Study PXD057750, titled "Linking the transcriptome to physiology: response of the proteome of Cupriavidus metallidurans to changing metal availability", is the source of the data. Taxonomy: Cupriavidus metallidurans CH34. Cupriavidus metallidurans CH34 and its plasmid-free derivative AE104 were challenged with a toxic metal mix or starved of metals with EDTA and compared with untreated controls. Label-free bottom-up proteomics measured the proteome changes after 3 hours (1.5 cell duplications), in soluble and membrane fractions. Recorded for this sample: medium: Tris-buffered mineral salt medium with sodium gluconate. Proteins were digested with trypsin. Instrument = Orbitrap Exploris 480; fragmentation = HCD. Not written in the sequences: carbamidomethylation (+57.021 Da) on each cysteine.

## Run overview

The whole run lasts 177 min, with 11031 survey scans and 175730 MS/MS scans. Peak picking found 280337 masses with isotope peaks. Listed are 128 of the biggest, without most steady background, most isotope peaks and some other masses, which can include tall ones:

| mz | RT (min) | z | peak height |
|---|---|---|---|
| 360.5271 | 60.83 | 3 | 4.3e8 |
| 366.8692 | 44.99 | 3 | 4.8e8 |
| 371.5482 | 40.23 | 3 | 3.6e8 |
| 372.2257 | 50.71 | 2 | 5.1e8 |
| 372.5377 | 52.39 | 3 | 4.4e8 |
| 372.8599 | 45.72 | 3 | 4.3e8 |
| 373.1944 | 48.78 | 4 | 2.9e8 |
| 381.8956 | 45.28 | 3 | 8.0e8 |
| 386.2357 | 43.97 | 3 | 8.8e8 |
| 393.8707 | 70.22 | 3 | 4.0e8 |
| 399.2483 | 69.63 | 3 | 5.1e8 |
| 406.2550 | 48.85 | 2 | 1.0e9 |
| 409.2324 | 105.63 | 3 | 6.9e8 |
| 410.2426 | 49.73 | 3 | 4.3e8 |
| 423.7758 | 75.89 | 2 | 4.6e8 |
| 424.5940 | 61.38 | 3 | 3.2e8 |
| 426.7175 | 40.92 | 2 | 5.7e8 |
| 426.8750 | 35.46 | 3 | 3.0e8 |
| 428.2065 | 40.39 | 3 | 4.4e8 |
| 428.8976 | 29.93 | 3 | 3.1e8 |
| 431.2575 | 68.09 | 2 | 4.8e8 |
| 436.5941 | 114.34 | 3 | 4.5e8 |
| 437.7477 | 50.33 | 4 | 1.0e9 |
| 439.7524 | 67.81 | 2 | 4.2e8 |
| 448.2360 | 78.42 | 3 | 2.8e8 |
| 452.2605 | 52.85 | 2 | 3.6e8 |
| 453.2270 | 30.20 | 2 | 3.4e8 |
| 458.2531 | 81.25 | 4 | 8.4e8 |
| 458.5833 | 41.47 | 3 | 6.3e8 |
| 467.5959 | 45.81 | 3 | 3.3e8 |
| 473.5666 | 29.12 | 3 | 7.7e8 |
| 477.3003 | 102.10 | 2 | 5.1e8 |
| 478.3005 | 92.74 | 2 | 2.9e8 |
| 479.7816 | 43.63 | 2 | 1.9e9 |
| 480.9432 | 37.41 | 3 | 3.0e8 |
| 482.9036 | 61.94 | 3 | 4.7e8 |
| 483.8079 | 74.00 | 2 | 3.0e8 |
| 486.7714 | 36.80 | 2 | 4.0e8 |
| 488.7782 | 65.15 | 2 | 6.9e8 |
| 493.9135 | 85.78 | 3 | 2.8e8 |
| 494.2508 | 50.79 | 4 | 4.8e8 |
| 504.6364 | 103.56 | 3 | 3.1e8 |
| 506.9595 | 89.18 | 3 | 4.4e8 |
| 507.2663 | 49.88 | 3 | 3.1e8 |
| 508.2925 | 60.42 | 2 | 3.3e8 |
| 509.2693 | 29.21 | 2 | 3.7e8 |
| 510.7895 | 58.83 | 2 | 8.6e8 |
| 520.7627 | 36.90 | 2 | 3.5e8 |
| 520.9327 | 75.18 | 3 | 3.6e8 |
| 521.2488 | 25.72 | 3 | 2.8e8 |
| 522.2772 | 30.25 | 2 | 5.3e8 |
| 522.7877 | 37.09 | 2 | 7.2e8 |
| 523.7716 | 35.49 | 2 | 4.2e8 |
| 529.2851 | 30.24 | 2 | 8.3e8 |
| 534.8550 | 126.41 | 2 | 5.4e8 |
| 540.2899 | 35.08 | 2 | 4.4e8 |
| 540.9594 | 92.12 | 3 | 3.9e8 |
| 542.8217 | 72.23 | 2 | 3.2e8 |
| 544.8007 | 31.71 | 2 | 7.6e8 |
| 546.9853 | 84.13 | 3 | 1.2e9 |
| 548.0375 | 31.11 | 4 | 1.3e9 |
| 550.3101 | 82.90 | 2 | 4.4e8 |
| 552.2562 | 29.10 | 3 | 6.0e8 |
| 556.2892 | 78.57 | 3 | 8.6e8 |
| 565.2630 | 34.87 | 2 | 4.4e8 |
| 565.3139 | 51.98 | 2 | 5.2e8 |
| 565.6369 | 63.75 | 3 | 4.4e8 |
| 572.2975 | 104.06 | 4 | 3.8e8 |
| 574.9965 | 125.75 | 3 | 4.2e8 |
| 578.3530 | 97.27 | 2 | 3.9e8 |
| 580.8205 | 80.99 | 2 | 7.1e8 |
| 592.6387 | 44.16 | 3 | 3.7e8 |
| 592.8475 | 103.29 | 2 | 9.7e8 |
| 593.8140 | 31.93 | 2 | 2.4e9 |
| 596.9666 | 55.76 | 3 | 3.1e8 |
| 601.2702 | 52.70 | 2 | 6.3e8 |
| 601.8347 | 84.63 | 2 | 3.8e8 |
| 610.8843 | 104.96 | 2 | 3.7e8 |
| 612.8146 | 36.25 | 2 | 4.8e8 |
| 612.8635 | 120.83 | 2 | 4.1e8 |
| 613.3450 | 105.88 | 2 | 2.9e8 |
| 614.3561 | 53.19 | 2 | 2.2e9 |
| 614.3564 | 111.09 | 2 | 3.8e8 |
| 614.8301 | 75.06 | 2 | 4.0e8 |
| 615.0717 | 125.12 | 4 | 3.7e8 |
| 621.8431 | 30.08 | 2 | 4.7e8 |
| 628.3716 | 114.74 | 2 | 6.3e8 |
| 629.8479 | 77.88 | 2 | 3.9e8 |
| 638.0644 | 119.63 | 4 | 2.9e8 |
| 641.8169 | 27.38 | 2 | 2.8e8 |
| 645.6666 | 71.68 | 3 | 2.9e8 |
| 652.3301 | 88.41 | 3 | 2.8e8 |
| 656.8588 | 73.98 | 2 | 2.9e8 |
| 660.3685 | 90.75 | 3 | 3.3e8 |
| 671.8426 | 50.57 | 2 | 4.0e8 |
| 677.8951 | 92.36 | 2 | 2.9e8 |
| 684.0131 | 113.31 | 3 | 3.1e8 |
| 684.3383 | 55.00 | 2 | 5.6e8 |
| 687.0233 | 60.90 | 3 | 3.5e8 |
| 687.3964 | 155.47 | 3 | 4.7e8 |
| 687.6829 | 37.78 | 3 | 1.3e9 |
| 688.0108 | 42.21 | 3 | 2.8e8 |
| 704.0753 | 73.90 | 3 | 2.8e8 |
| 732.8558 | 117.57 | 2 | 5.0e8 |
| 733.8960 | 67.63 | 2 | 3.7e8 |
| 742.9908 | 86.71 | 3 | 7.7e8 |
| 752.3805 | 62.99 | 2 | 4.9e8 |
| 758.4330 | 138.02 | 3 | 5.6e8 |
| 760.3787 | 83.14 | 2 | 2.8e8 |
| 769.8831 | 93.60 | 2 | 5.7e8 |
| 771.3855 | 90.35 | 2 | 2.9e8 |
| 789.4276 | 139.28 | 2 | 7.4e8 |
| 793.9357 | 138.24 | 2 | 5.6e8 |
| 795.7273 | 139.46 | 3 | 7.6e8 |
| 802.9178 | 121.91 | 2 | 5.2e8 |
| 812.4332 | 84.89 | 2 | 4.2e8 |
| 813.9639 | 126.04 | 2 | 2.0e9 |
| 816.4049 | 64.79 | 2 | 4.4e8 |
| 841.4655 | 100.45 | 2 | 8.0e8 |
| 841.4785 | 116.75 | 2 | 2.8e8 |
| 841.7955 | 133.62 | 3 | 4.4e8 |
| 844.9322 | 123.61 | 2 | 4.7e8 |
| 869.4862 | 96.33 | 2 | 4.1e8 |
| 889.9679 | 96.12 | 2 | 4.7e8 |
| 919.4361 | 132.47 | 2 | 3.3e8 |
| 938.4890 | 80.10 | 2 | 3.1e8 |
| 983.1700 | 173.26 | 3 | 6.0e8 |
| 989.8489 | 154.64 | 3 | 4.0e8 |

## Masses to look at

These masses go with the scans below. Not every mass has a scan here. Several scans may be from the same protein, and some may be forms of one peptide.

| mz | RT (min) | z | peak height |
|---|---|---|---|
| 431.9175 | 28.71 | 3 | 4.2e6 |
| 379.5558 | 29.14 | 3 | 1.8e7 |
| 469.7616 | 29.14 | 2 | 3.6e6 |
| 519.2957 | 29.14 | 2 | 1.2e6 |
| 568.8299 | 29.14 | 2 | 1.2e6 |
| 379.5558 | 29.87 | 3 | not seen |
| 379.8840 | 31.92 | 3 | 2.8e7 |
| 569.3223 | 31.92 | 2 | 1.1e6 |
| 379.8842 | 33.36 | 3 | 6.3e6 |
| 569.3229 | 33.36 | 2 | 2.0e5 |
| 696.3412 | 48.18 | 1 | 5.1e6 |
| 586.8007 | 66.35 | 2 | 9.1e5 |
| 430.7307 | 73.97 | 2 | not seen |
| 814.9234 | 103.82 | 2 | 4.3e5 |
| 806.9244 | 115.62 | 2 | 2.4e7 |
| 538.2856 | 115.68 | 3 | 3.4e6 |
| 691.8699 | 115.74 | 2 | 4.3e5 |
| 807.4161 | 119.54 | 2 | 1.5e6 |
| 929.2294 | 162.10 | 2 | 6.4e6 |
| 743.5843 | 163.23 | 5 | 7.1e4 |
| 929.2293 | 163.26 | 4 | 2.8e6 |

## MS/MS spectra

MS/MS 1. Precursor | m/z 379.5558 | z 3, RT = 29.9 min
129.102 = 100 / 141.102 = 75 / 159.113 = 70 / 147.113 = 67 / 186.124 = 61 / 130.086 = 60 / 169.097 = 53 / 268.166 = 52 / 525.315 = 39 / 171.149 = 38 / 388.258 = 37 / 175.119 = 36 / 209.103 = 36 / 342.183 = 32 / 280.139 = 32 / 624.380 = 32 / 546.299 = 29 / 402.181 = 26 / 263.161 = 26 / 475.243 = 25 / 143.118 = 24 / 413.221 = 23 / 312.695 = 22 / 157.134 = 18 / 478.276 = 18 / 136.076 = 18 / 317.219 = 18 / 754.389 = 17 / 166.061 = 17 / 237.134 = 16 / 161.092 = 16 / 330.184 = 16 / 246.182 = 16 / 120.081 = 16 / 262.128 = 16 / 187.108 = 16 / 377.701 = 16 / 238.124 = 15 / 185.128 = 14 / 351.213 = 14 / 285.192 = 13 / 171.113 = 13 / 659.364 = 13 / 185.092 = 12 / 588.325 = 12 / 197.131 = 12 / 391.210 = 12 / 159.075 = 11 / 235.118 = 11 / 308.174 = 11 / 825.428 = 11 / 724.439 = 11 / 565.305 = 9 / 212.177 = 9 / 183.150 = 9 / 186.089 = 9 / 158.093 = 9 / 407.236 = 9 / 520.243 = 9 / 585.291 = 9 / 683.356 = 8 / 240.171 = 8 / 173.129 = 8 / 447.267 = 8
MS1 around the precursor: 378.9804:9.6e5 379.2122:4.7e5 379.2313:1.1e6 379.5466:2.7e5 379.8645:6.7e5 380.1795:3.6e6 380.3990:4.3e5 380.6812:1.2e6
Fragment matches:
175.12: y1
546.30: y5
683.36: y6
342.18: y6²⁺
754.39: y7
377.70: y7²⁺
825.43: y8
413.22: y8²⁺
158.09: y1-NH3
171.15: a2
Potential peptides:
#1 VVIAAHGNSIR, probability 90%
From: 2,3-bisphosphoglycerate-dependent phosphoglycerate mutase (gpmA, Q1LRT9)

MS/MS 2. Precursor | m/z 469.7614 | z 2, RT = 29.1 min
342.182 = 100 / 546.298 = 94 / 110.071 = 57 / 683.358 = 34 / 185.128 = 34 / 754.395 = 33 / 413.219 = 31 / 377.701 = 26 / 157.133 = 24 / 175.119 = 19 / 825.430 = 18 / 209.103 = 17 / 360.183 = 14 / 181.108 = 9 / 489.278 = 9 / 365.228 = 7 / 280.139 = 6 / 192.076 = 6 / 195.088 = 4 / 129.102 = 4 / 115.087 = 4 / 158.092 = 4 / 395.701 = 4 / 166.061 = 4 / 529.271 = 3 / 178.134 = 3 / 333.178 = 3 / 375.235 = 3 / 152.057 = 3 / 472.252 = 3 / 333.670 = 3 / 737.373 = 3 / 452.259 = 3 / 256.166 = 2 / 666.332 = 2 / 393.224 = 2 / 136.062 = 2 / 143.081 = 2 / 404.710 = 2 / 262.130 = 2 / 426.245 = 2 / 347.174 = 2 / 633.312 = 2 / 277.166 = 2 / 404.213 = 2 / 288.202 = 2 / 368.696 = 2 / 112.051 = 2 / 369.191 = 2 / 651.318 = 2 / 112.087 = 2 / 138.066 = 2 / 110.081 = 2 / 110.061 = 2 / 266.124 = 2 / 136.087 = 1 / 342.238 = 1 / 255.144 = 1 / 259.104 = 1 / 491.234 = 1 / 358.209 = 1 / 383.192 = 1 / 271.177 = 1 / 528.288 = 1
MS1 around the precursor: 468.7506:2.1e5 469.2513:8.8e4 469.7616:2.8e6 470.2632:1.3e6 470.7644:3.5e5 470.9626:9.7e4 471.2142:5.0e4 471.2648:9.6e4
Against scan 1, this peptide measures about 198.14 Da lighter. Recurring here: that scan's y1, y5, y6, y6²⁺, y7, y7²⁺, y8 and y8²⁺.
Fragment matches:
175.12: y1
288.20: y2
375.24: y3
489.28: y4
546.30: y5
683.36: y6
342.18: y6²⁺
754.40: y7
377.70: y7²⁺
825.43: y8
413.22: y8²⁺
185.13: b2
256.17: b3
393.22: b4
651.32: b7
158.09: y1-NH3
271.18: y2-NH3
358.21: y3-NH3
472.25: y4-NH3
528.29: y5-H2O
529.27: y5-NH3
666.33: y6-NH3
333.18: y6-H2O²⁺
333.67: y6-NH3²⁺
737.37: y7-NH3
368.70: y7-H2O²⁺
369.19: y7-NH3²⁺
404.21: y8-H2O²⁺
404.71: y8-NH3²⁺
633.31: b7-H2O
157.13: a2
365.23: a4
115.09: int. AA-CO
143.08: int. AA
181.11: int. AH-CO
195.09: int. HG
209.10: int. AH
259.10: int. GNS
266.12: int. AHG
280.14: int. AAH
110.07: imm H
112.09: imm R-NH3
Potential peptides:
#1 IAAHGNSIR, probability 99%
From: 2,3-bisphosphoglycerate-dependent phosphoglycerate mutase (gpmA, Q1LRT9)

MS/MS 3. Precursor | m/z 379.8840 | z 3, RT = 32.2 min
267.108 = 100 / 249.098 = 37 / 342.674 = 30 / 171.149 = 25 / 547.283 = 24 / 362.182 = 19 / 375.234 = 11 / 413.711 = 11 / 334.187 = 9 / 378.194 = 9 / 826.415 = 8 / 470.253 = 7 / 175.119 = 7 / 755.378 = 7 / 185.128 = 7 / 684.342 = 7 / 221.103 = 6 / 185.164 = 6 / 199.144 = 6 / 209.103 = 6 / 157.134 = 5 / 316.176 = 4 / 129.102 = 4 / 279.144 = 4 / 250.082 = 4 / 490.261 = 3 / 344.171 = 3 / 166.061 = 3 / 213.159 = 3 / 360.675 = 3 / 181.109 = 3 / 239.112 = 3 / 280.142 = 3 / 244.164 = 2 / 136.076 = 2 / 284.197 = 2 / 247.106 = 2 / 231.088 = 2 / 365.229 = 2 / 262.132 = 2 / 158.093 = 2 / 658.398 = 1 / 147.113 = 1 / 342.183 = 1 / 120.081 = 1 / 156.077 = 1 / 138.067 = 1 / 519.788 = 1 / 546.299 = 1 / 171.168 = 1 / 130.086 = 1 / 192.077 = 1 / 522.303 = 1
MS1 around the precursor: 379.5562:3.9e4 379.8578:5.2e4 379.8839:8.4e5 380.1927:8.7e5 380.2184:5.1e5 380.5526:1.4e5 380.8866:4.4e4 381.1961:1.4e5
Against scan 1, the neutral mass is about 0.98 Da heavier. Recurring here: scan 1's y1. Shifted by that mass, divided by the ion's charge: that scan's y5 to 547.28, y6 to 684.34, y6²⁺ to 342.67, y7 to 755.38, y7²⁺ to 378.19.
Fragment matches:
175.12: y1
375.23: y3
490.26: y4
547.28: y5
684.34: y6
342.67: y6²⁺
755.38: y7
378.19: y7²⁺
826.42: y8
413.71: y8²⁺
470.25: y9²⁺
519.79: y10²⁺
199.14: b2
158.09: y1-NH3
171.15: a2
280.14: int. AAH
284.20: int. VIA
Potential peptides:
#1 VVIAAHGN(deam)SIR, probability 99%
From: 2,3-bisphosphoglycerate-dependent phosphoglycerate mutase (gpmA, Q1LRT9)

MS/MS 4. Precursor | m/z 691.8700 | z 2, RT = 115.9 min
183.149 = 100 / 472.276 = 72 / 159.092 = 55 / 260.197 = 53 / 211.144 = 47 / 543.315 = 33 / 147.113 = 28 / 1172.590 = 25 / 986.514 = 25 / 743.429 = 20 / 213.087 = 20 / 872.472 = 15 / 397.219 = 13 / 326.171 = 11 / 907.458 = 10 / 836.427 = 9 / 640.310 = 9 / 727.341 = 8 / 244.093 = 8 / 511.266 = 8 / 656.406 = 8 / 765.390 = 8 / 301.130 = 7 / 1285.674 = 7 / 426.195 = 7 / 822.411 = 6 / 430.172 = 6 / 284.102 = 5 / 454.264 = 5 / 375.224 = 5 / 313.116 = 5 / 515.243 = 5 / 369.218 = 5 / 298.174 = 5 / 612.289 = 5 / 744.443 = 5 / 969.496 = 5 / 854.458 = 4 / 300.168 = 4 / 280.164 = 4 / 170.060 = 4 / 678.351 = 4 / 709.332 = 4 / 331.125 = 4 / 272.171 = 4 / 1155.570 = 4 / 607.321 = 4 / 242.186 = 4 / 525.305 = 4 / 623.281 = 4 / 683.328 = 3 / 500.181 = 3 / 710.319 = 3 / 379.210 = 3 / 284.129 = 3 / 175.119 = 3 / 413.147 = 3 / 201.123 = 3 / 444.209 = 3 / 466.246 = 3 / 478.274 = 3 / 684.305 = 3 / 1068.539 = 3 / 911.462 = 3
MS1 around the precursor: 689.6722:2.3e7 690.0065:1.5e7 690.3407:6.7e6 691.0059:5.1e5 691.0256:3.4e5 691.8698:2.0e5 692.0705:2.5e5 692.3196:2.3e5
Fragment matches:
147.11: y1
260.20: y2
375.22: y3
472.28: y4
543.32: y5
743.43: y7
872.47: y8
986.51: y9
1172.59: y10
1285.67: y11
211.14: b2
397.22: b3
511.27: b4
640.31: b5
727.34: b6
911.46: b8
242.19: y2-H2O
454.26: y4-H2O
525.31: y5-H2O
854.46: y8-H2O
969.50: y9-NH3
1155.57: y10-NH3
379.21: b3-H2O
623.28: b5-NH3
709.33: b6-H2O
710.32: b6-NH3
822.41: b7-H2O
183.15: a2
201.12: int. SI
213.09: int. PD
244.09: int. NE
301.13: int. WN
313.12: int. NES-H2O
326.17: int. PDI
331.13: int. NES
430.17: int. WNE
444.21: int. NESI
159.09: imm W
Potential peptides:
#1 PLWNESIAPDIK, probability 99%
From: 2,3-bisphosphoglycerate-dependent phosphoglycerate mutase (gpmA, Q1LRT9)

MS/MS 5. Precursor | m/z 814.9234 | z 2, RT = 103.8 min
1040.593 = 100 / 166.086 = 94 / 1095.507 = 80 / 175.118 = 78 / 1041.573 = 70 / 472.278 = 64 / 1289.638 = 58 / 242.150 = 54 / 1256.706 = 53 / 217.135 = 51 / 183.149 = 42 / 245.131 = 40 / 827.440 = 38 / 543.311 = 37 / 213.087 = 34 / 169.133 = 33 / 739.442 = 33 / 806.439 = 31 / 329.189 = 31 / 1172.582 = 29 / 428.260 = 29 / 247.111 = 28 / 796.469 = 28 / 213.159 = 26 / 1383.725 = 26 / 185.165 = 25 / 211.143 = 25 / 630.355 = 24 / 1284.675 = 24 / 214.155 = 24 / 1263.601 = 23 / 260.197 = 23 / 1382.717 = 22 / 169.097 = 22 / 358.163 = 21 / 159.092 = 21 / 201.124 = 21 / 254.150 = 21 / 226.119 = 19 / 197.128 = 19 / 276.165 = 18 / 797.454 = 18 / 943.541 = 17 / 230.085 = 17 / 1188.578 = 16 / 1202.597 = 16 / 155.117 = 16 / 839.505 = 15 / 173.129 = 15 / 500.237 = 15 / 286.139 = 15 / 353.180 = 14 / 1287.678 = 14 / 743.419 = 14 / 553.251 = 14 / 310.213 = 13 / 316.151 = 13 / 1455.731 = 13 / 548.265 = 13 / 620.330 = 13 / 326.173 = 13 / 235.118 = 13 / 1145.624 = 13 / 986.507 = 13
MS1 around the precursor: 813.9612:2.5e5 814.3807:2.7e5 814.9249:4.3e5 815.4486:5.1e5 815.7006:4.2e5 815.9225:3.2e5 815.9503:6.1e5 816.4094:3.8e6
Compared with scan 4, the neutral mass is about 246.11 Da heavier. Recurring here: that scan's y2, y4, y5, y7, y9 and y10.
Fragment matches:
260.20: y2
472.28: y4
543.31: y5
743.42: y7
986.51: y9
1172.58: y10
1382.72: y12
247.11: b2
159.09: imm W
1383.73: y12 iso1
Potential peptides:
#1 VM(ox)PLWNESIAPDIK, probability 90%
From: 2,3-bisphosphoglycerate-dependent phosphoglycerate mutase (gpmA, Q1LRT9)

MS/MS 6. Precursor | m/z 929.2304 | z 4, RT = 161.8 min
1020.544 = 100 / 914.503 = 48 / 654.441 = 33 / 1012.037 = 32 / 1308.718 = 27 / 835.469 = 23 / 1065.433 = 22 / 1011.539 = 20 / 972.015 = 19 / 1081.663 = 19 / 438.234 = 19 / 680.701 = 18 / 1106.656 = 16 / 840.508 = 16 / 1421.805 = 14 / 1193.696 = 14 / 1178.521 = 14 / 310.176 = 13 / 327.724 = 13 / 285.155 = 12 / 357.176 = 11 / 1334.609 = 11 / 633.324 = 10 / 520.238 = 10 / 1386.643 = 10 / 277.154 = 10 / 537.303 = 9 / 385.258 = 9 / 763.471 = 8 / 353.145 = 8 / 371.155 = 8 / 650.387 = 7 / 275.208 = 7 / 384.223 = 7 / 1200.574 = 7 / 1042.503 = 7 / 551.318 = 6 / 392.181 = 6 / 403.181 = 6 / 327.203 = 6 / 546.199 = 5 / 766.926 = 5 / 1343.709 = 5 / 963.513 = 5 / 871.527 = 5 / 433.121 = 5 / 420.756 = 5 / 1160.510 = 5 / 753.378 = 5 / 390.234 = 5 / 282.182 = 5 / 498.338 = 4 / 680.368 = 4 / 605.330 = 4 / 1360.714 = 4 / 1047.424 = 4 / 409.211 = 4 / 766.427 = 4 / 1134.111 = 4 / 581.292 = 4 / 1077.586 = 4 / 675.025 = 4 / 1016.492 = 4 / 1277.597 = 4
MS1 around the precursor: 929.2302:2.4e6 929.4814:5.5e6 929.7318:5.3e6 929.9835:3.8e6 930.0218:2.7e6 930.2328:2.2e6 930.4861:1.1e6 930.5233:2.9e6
Fragment matches:
385.26: y3
654.44: y5
327.72: y5²⁺
840.51: y7
420.76: y7²⁺
1360.71: y11
835.47: y14²⁺
914.50: y16²⁺
972.02: y17²⁺
1020.54: y18²⁺
680.70: y18³⁺
1134.11: y20²⁺
277.15: b2
392.18: b3
520.24: b4
633.32: b5
1065.43: b9
1178.52: b10
1277.60: b11
1334.61: b12
1343.71: y11-NH3
963.51: y17-NH3²⁺
1011.54: y18-H2O²⁺
1012.04: y18-NH3²⁺
1047.42: b9-H2O
1160.51: b10-H2O
605.33: a5
285.16: int. GLN
357.18: int. LDQ
371.16: int. PN(deam)GT
384.22: int. VGLN
433.12: int. SDDD
581.29: int. PN(deam)GTPL
Potential peptides:
#1 YLDQISDDDIVGLNIPN(deam)GTPLVYELDADLRPLR, probability 90%
From: 2,3-bisphosphoglycerate-dependent phosphoglycerate mutase (gpmA, Q1LRT9)

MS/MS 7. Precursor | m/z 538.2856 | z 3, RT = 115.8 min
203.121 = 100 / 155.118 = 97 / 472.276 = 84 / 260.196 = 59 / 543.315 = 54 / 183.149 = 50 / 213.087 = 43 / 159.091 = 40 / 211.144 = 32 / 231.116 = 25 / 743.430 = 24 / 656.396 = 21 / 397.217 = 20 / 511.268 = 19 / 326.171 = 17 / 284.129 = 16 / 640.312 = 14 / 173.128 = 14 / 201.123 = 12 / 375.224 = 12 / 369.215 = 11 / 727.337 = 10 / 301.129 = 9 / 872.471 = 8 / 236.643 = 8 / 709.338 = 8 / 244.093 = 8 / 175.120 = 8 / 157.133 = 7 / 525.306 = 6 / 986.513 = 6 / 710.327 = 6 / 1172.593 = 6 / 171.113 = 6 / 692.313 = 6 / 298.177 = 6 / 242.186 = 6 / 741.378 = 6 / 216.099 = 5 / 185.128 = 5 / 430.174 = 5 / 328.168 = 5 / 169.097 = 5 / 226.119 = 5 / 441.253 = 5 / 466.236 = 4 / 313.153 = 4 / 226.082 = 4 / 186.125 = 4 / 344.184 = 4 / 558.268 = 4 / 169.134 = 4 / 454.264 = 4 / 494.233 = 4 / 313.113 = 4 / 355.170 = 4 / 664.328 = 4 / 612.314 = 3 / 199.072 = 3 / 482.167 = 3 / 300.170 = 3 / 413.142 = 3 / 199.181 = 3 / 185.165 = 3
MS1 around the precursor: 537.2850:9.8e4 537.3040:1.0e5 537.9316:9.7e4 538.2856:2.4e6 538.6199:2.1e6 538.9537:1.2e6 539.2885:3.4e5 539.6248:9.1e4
Relative to scan 5, this peptide measures about 16.00 Da lighter. The peaks in common include that scan's y2, y4, y5, y7, y9 and y10. Moved by the same mass: that scan's b2 to 231.12.
Fragment matches:
260.20: y2
375.22: y3
472.28: y4
236.64: y4²⁺
543.32: y5
656.40: y6
743.43: y7
872.47: y8
986.51: y9
1172.59: y10
231.12: b2
328.17: b3
441.25: b4
741.38: b6
242.19: y2-H2O
454.26: y4-H2O
525.31: y5-H2O
203.12: a2
157.13: int. IA-CO
169.10: int. AP
173.13: int. SI-CO
183.15: int. PL-CO
185.13: int. IA
201.12: int. SI
211.14: int. PL
213.09: int. PD
216.10: int. NE-CO
226.08: int. NE-H2O
244.09: int. NE
300.17: int. LW
301.13: int. WN
326.17: int. PDI
369.22: int. SIAP
430.17: int. WNE
511.27: int. PLWN
640.31: int. PLWNE
727.34: int. PLWNES
159.09: imm W
Potential peptides:
#1 VMPLWNESIAPDIK, probability 99%
From: 2,3-bisphosphoglycerate-dependent phosphoglycerate mutase (gpmA, Q1LRT9)

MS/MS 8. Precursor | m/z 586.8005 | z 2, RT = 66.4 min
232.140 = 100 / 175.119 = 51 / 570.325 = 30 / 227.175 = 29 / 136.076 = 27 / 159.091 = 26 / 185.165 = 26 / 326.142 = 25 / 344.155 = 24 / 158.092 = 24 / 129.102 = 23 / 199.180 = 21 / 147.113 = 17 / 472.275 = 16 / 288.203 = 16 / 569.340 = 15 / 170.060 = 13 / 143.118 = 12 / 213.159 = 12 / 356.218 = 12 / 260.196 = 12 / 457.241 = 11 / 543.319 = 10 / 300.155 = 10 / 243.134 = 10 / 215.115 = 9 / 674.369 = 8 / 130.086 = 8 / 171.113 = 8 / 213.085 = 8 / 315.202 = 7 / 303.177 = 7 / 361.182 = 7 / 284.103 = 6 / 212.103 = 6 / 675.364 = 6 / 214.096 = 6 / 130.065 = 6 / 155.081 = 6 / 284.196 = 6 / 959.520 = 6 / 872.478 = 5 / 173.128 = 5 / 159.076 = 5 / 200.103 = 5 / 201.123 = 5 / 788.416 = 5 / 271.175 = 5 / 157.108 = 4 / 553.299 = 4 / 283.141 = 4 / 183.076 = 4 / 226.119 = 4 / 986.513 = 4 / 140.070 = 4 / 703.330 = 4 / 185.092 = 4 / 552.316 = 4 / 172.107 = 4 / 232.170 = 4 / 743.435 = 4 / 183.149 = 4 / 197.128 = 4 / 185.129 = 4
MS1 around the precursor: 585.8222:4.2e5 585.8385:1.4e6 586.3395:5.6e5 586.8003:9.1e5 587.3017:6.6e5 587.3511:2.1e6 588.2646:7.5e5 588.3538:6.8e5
Compared with scan 4, this peptide measures about 210.14 Da lighter. Shared peaks include scan 4's y1, y2, y4, y7, y8 and y9.
Fragment matches:
147.11: y1
260.20: y2
472.28: y4
743.44: y7
872.48: y8
986.51: y9
129.10: y1-H2O
130.09: y1-NH3
284.10: b2-NH3
159.09: imm W
Potential peptides:
#1 WNESIAPDIK, probability 90%
From: 2,3-bisphosphoglycerate-dependent phosphoglycerate mutase (gpmA, Q1LRT9)

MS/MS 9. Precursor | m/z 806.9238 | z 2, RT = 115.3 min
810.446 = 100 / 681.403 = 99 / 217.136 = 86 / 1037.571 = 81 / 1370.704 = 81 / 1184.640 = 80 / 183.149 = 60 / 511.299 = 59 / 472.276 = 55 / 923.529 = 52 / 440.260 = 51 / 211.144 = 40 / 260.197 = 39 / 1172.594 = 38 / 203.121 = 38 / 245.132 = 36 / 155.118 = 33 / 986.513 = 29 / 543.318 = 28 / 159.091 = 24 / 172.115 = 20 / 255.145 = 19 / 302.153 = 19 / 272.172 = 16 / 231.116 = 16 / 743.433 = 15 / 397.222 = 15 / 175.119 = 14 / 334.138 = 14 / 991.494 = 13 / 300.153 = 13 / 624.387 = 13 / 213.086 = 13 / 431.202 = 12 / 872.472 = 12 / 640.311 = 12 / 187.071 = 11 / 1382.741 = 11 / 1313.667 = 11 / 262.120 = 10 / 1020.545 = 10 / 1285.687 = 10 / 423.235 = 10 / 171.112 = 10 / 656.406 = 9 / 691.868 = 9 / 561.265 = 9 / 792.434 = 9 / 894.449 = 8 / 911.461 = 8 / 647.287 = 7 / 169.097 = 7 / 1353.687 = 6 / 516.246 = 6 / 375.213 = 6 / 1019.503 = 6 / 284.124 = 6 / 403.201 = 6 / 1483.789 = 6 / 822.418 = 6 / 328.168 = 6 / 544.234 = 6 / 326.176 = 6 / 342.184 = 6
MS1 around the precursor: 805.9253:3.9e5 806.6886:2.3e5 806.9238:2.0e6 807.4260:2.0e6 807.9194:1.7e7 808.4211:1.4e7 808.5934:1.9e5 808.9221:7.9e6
The same neutral mass as scan 7, in a different charge state. Shared peaks include scan 7's y2, y4, y5, y6, y7, y8, y9 and y10.
Fragment matches:
260.20: y2
472.28: y4
543.32: y5
656.41: y6
743.43: y7
872.47: y8
986.51: y9
1172.59: y10
1285.69: y11
1382.74: y12
691.87: y12²⁺
231.12: b2
328.17: b3
203.12: a2
284.12: int. APD
342.18: int. MPL
397.22: int. PLW
640.31: int. PLWNE
159.09: imm W
Potential peptides:
#1 VMPLWNESIAPDIK, probability 99%
From: 2,3-bisphosphoglycerate-dependent phosphoglycerate mutase (gpmA, Q1LRT9)
Looks chimeric with: MLGEFNLEGIAPAPR, charge 2, m/z 807.92; its peaks: y1 175.12, b2 245.13, y2 272.17, b3 302.15, y4 440.26, y5 511.30, y6 624.39, y7 681.40, y8 810.45, y9 923.53, y10 1037.57, y11 1184.64, y13 1370.70, y14 1483.79

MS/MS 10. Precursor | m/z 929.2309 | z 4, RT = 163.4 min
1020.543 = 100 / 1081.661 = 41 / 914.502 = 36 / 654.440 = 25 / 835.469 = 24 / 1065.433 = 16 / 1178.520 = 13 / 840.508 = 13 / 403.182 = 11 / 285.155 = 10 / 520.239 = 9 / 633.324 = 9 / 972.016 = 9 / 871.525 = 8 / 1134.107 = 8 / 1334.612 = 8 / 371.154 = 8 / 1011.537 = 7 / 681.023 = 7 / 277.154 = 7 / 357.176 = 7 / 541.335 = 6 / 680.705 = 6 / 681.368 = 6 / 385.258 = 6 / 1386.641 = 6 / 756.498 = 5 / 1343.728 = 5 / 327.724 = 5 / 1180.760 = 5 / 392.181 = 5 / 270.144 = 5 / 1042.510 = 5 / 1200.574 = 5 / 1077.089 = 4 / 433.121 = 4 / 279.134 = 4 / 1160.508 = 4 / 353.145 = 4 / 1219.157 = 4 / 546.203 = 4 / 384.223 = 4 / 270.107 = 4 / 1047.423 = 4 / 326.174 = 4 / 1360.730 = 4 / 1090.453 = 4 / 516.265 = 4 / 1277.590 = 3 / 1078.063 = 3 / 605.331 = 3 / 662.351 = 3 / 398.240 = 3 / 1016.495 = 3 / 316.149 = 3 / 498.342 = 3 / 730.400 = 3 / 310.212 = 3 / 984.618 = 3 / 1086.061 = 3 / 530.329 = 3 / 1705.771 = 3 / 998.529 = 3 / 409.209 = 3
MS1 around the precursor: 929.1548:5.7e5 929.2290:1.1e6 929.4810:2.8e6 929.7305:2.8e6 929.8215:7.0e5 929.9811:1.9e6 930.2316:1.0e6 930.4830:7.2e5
Same precursor as scan 6, but 2 min later. The peaks in common include that scan's y7, y11, y14²⁺, y16²⁺, y17²⁺, y18²⁺, y18³⁺ and y20²⁺.
Fragment matches:
385.26: y3
654.44: y5
327.72: y5²⁺
840.51: y7
1360.73: y11
730.40: y12²⁺
835.47: y14²⁺
914.50: y16²⁺
972.02: y17²⁺
1020.54: y18²⁺
680.71: y18³⁺
1077.09: y19²⁺
1134.11: y20²⁺
1219.16: y22²⁺
277.15: b2
392.18: b3
520.24: b4
633.32: b5
1065.43: b9
1178.52: b10
1277.59: b11
1334.61: b12
1011.54: y18-H2O²⁺
1047.42: b9-H2O
1160.51: b10-H2O
605.33: a5
270.11: int. PN(deam)G
285.16: int. GLN
310.21: int. PLV
316.15: int. ISD
326.17: int. IPN(deam)
357.18: int. LDQ
371.15: int. PN(deam)GT
384.22: int. VGLN
398.24: int. GLNI
433.12: int. SDDD
Potential peptides:
#1 YLDQISDDDIVGLNIPN(deam)GTPLVYELDADLRPLR, probability 99%
From: 2,3-bisphosphoglycerate-dependent phosphoglycerate mutase (gpmA, Q1LRT9)

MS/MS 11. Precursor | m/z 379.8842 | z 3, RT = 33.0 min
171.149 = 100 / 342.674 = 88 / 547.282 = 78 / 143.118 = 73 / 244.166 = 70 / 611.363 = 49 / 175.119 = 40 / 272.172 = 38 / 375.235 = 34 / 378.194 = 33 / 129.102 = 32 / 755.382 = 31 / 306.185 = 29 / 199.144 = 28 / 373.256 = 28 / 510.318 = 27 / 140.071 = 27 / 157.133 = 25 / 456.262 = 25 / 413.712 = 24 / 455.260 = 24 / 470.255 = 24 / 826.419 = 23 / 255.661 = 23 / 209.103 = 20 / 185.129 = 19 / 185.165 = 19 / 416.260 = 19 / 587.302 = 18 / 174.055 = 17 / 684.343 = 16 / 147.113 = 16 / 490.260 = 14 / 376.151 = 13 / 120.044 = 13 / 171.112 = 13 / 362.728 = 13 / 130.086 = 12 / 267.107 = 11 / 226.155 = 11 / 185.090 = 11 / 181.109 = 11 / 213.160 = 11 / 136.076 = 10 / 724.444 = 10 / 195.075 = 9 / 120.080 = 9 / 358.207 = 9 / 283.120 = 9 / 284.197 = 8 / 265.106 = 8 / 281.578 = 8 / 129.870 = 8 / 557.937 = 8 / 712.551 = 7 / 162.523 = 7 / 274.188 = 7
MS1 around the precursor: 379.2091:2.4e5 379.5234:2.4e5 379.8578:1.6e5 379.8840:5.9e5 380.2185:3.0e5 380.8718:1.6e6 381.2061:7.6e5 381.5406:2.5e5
Same precursor as scan 3. Recurring here: scan 3's y5, y6, y6²⁺, y7, y7²⁺, y8, y8²⁺ and y9²⁺.
Fragment matches:
175.12: y1
375.24: y3
490.26: y4
547.28: y5
684.34: y6
342.67: y6²⁺
755.38: y7
378.19: y7²⁺
826.42: y8
413.71: y8²⁺
470.26: y9²⁺
199.14: b2
358.21: y3-NH3
171.15: a2
284.20: int. VIA
Potential peptides:
#1 VVIAAHGN(deam)SIR, probability 99%
From: 2,3-bisphosphoglycerate-dependent phosphoglycerate mutase (gpmA, Q1LRT9)

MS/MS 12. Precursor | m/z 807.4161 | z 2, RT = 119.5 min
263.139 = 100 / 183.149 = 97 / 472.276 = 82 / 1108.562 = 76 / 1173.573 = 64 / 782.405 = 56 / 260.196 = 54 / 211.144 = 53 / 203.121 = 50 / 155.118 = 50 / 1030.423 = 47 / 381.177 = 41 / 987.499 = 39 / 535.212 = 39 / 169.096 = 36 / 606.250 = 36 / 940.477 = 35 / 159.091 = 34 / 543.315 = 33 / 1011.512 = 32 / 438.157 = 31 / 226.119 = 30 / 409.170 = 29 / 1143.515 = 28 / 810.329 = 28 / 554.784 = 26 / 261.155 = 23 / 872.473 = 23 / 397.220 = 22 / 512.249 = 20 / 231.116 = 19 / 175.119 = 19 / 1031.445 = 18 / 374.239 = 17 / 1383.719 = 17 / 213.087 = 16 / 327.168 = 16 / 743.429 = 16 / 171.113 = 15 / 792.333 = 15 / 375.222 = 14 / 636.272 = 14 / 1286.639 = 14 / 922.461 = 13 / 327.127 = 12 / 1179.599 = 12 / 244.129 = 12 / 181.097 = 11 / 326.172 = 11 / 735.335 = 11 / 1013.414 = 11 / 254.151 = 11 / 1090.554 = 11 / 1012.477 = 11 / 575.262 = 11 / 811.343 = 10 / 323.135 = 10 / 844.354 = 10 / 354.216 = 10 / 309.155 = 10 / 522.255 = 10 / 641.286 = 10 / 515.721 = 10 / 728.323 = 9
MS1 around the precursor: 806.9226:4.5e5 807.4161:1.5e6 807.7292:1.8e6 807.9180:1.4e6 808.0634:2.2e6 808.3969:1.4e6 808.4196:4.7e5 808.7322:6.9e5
Compared with scan 7, the neutral mass is about 0.98 Da heavier. Shared peaks include scan 7's b2, y2, y3, y4, y5, y7 and y8. Moved by the same mass: that scan's y9 to 987.50, y10 to 1173.57.
Fragment matches:
260.20: y2
375.22: y3
472.28: y4
543.32: y5
743.43: y7
872.47: y8
987.50: y9
1173.57: y10
1383.72: y12
231.12: b2
203.12: a2
326.17: int. PDI
397.22: int. PLW
512.25: int. PLWN(deam)
728.32: int. PLWN(deam)ES
159.09: imm W
Potential peptides:
#1 VMPLWN(deam)ESIAPDIK, probability 99%
From: 2,3-bisphosphoglycerate-dependent phosphoglycerate mutase (gpmA, Q1LRT9)

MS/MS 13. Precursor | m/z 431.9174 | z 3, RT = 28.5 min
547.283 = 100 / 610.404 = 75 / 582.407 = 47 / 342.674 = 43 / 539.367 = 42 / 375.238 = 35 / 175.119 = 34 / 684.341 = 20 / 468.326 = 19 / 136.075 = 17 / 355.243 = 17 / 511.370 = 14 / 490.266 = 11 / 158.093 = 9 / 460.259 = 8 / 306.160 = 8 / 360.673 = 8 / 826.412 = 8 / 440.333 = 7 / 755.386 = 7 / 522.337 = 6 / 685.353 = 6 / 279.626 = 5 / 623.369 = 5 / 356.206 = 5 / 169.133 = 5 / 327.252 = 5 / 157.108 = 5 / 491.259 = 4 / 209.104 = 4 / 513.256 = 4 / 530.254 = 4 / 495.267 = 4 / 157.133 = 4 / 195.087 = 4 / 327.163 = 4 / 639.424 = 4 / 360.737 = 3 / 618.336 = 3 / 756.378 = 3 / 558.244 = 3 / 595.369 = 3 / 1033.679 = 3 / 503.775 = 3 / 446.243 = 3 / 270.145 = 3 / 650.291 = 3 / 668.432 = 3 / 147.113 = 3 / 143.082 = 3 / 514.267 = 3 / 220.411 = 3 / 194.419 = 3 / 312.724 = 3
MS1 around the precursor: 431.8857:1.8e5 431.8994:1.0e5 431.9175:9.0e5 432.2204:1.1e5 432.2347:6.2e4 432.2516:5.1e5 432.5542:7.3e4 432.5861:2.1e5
Relative to scan 11, the neutral mass is about 156.10 Da heavier. Shared peaks include scan 11's y1, y3, y4, y5, y6, y6²⁺, y7 and y8. Moved by the same mass: that scan's b2 to 355.24 (b3 here).
Fragment matches:
175.12: y1
375.24: y3
490.27: y4
547.28: y5
684.34: y6
342.67: y6²⁺
755.39: y7
826.41: y8
355.24: b3
468.33: b4
539.37: b5
610.40: b6
460.26: b9²⁺
503.78: b10²⁺
157.11: y1-H2O
158.09: y1-NH3
530.25: y5-NH3
522.34: b5-NH3
495.27: b10-NH3²⁺
327.25: a3
440.33: a4
511.37: a5
582.41: a6
143.08: int. AA
195.09: int. HG
209.10: int. AH
Potential peptides:
#1 RVVIAAHGN(deam)SIR, probability 99%
From: 2,3-bisphosphoglycerate-dependent phosphoglycerate mutase (gpmA, Q1LRT9)

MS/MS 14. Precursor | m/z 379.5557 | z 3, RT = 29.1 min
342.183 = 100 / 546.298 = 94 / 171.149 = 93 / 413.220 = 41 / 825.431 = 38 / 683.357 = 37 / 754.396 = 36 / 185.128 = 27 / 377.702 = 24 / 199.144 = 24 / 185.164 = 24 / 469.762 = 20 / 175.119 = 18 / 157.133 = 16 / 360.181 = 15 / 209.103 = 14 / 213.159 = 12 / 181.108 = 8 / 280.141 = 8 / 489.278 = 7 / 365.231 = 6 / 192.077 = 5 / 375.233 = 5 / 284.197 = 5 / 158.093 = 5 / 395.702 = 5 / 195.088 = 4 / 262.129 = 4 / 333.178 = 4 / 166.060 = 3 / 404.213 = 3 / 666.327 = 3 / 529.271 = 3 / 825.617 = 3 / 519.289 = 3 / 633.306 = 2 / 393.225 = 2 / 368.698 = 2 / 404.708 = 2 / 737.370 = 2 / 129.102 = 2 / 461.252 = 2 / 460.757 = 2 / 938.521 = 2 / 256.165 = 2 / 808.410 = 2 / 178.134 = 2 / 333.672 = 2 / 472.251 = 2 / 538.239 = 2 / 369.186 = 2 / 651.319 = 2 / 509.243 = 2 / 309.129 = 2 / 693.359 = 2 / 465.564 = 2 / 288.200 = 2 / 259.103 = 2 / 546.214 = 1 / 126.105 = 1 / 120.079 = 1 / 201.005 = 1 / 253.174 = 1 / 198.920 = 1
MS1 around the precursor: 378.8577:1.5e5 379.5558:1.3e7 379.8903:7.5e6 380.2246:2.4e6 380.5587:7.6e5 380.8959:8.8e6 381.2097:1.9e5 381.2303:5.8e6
The same precursor as scan 1. Recurring here: that scan's y1, y5, y6, y6²⁺, y7, y7²⁺, y8 and y8²⁺.
Fragment matches:
175.12: y1
288.20: y2
375.23: y3
489.28: y4
546.30: y5
683.36: y6
342.18: y6²⁺
754.40: y7
377.70: y7²⁺
825.43: y8
413.22: y8²⁺
938.52: y9
469.76: y9²⁺
199.14: b2
158.09: y1-NH3
472.25: y4-NH3
529.27: y5-NH3
666.33: y6-NH3
333.18: y6-H2O²⁺
333.67: y6-NH3²⁺
737.37: y7-NH3
368.70: y7-H2O²⁺
369.19: y7-NH3²⁺
808.41: y8-NH3
404.21: y8-H2O²⁺
404.71: y8-NH3²⁺
460.76: y9-H2O²⁺
461.25: y9-NH3²⁺
171.15: a2
157.13: int. IA-CO
181.11: int. AH-CO
185.13: int. IA
185.16: int. VI-CO
195.09: int. HG
209.10: int. AH
213.16: int. VI
256.17: int. IAA
259.10: int. GNS
280.14: int. AAH
284.20: int. VIA
309.13: int. HGN
393.23: int. IAAH
Potential peptides:
#1 VVIAAHGNSIR, probability 99%
From: 2,3-bisphosphoglycerate-dependent phosphoglycerate mutase (gpmA, Q1LRT9)

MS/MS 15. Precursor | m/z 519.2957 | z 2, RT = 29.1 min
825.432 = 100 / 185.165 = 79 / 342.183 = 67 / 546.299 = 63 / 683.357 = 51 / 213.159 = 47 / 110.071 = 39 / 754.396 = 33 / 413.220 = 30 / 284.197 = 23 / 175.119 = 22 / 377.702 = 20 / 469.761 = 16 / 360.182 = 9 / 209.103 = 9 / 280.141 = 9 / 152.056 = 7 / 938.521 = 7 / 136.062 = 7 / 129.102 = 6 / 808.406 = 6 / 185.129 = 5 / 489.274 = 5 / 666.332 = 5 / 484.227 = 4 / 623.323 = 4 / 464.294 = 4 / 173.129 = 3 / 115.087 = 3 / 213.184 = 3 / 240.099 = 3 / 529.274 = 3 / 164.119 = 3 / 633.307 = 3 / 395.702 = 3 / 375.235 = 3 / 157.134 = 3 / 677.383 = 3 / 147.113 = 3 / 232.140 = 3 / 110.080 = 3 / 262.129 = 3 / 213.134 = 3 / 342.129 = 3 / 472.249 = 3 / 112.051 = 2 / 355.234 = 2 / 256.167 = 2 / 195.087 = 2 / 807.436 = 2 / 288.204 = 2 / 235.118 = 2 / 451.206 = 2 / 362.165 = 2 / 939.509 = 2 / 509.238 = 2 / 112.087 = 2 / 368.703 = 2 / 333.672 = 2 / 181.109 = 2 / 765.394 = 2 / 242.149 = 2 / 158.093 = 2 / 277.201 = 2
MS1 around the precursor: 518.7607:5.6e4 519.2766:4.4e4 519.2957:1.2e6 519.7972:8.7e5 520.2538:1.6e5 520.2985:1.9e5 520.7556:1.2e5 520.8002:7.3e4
Compared with scan 14, the neutral mass is about 99.07 Da lighter. The two peak together, so the shorter may have broken off the longer in the ion source. Shared peaks include scan 14's y6, y6²⁺, y7, y7²⁺, y8, y8²⁺, y9 and y9²⁺.
Fragment matches:
175.12: y1
288.20: y2
375.24: y3
489.27: y4
546.30: y5
683.36: y6
342.18: y6²⁺
754.40: y7
377.70: y7²⁺
825.43: y8
413.22: y8²⁺
938.52: y9
469.76: y9²⁺
213.16: b2
284.20: b3
355.23: b4
158.09: y1-NH3
472.25: y4-NH3
529.27: y5-NH3
666.33: y6-NH3
333.67: y6-NH3²⁺
808.41: y8-NH3
185.17: a2
157.13: int. IA-CO
181.11: int. AH-CO
185.13: int. IA
195.09: int. HG
209.10: int. AH
256.17: int. IAA
280.14: int. AAH
110.07: imm H
112.09: imm R-NH3
Potential peptides:
#1 VIAAHGNSIR, probability 99%
From: 2,3-bisphosphoglycerate-dependent phosphoglycerate mutase (gpmA, Q1LRT9)

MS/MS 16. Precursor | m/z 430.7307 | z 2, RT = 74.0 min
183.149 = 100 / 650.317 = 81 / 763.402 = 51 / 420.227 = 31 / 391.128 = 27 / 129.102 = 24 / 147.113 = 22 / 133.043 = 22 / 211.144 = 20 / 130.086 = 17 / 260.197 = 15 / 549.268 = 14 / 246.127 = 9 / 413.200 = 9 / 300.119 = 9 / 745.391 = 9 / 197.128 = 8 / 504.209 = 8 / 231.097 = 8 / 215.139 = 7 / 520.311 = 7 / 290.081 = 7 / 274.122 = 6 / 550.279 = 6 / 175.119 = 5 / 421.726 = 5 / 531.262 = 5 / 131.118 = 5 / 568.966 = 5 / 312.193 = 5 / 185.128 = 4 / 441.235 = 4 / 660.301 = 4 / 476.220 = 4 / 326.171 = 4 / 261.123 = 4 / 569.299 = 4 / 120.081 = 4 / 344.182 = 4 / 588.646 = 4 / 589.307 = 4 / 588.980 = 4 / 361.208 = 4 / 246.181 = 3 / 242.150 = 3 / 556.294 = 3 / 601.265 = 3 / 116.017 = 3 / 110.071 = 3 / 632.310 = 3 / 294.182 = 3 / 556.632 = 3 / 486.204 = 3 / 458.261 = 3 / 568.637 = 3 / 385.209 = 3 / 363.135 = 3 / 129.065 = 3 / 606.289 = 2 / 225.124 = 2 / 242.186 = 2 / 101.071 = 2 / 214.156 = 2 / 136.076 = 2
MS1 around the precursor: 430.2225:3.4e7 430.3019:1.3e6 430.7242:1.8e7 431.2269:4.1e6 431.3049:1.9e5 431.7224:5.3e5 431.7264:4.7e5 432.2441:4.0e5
Fragment matches:
147.11: y1
260.20: y2
420.23: y3
549.27: y4
650.32: y5
763.40: y6
211.14: b2
312.19: b3
441.24: b4
601.27: b5
129.10: y1-H2O
130.09: y1-NH3
242.19: y2-H2O
531.26: y4-H2O
632.31: y5-H2O
745.39: y6-H2O
294.18: b3-H2O
183.15: a2
421.73: prec-H2O²⁺
197.13: int. LT-H2O
215.14: int. LT
231.10: int. TE
246.13: int. CL-CO
274.12: int. CL
290.08: int. EC
326.17: int. LTE-H2O
344.18: int. LTE
391.13: int. TEC
504.21: int. LTEC
133.04: imm C(cam)
Potential peptides:
#1 PLTECLK, probability 99%
From: 2,3-bisphosphoglycerate-dependent phosphoglycerate mutase (gpmA, Q1LRT9)

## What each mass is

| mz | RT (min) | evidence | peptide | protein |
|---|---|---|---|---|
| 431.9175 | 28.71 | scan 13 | RVVIAAHGN(deam)SIR | gpmA |
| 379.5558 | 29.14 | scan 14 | VVIAAHGNSIR | gpmA |
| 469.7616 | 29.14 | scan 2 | IAAHGNSIR | gpmA |
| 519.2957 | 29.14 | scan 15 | VIAAHGNSIR | gpmA |
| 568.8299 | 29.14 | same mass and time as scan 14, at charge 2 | VVIAAHGNSIR | gpmA |
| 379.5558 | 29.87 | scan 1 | VVIAAHGNSIR | gpmA |
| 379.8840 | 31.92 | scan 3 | VVIAAHGN(deam)SIR | gpmA |
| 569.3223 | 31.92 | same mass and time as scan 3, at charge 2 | VVIAAHGN(deam)SIR | gpmA |
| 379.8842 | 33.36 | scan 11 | VVIAAHGN(deam)SIR | gpmA |
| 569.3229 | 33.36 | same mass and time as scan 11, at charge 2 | VVIAAHGN(deam)SIR | gpmA |
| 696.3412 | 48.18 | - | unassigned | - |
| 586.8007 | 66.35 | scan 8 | WNESIAPDIK | gpmA |
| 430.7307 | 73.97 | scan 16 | PLTECLK | gpmA |
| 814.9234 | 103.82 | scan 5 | VM(ox)PLWNESIAPDIK | gpmA |
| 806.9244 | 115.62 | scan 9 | VMPLWNESIAPDIK | gpmA |
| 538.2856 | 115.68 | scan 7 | VMPLWNESIAPDIK | gpmA |
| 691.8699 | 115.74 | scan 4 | PLWNESIAPDIK | gpmA |
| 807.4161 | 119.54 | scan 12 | VMPLWN(deam)ESIAPDIK | gpmA |
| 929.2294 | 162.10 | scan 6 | YLDQISDDDIVGLNIPN(deam)GTPLVYELDADLRPLR | gpmA |
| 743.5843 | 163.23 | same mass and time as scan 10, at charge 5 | YLDQISDDDIVGLNIPN(deam)GTPLVYELDADLRPLR | gpmA |
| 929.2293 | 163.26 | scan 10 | YLDQISDDDIVGLNIPN(deam)GTPLVYELDADLRPLR | gpmA |

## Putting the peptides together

- Scans 1, 2, 3, 4, 5, 6, 7, 8, 9, 10, 11, 12, 13, 14, 15 and 16: 9 peptides of 2,3-bisphosphoglycerate-dependent phosphoglycerate mutase (gpmA, Q1LRT9). These scans cover residues 147-153, 159-172, 176-187 and 192-224 of its 248 residues.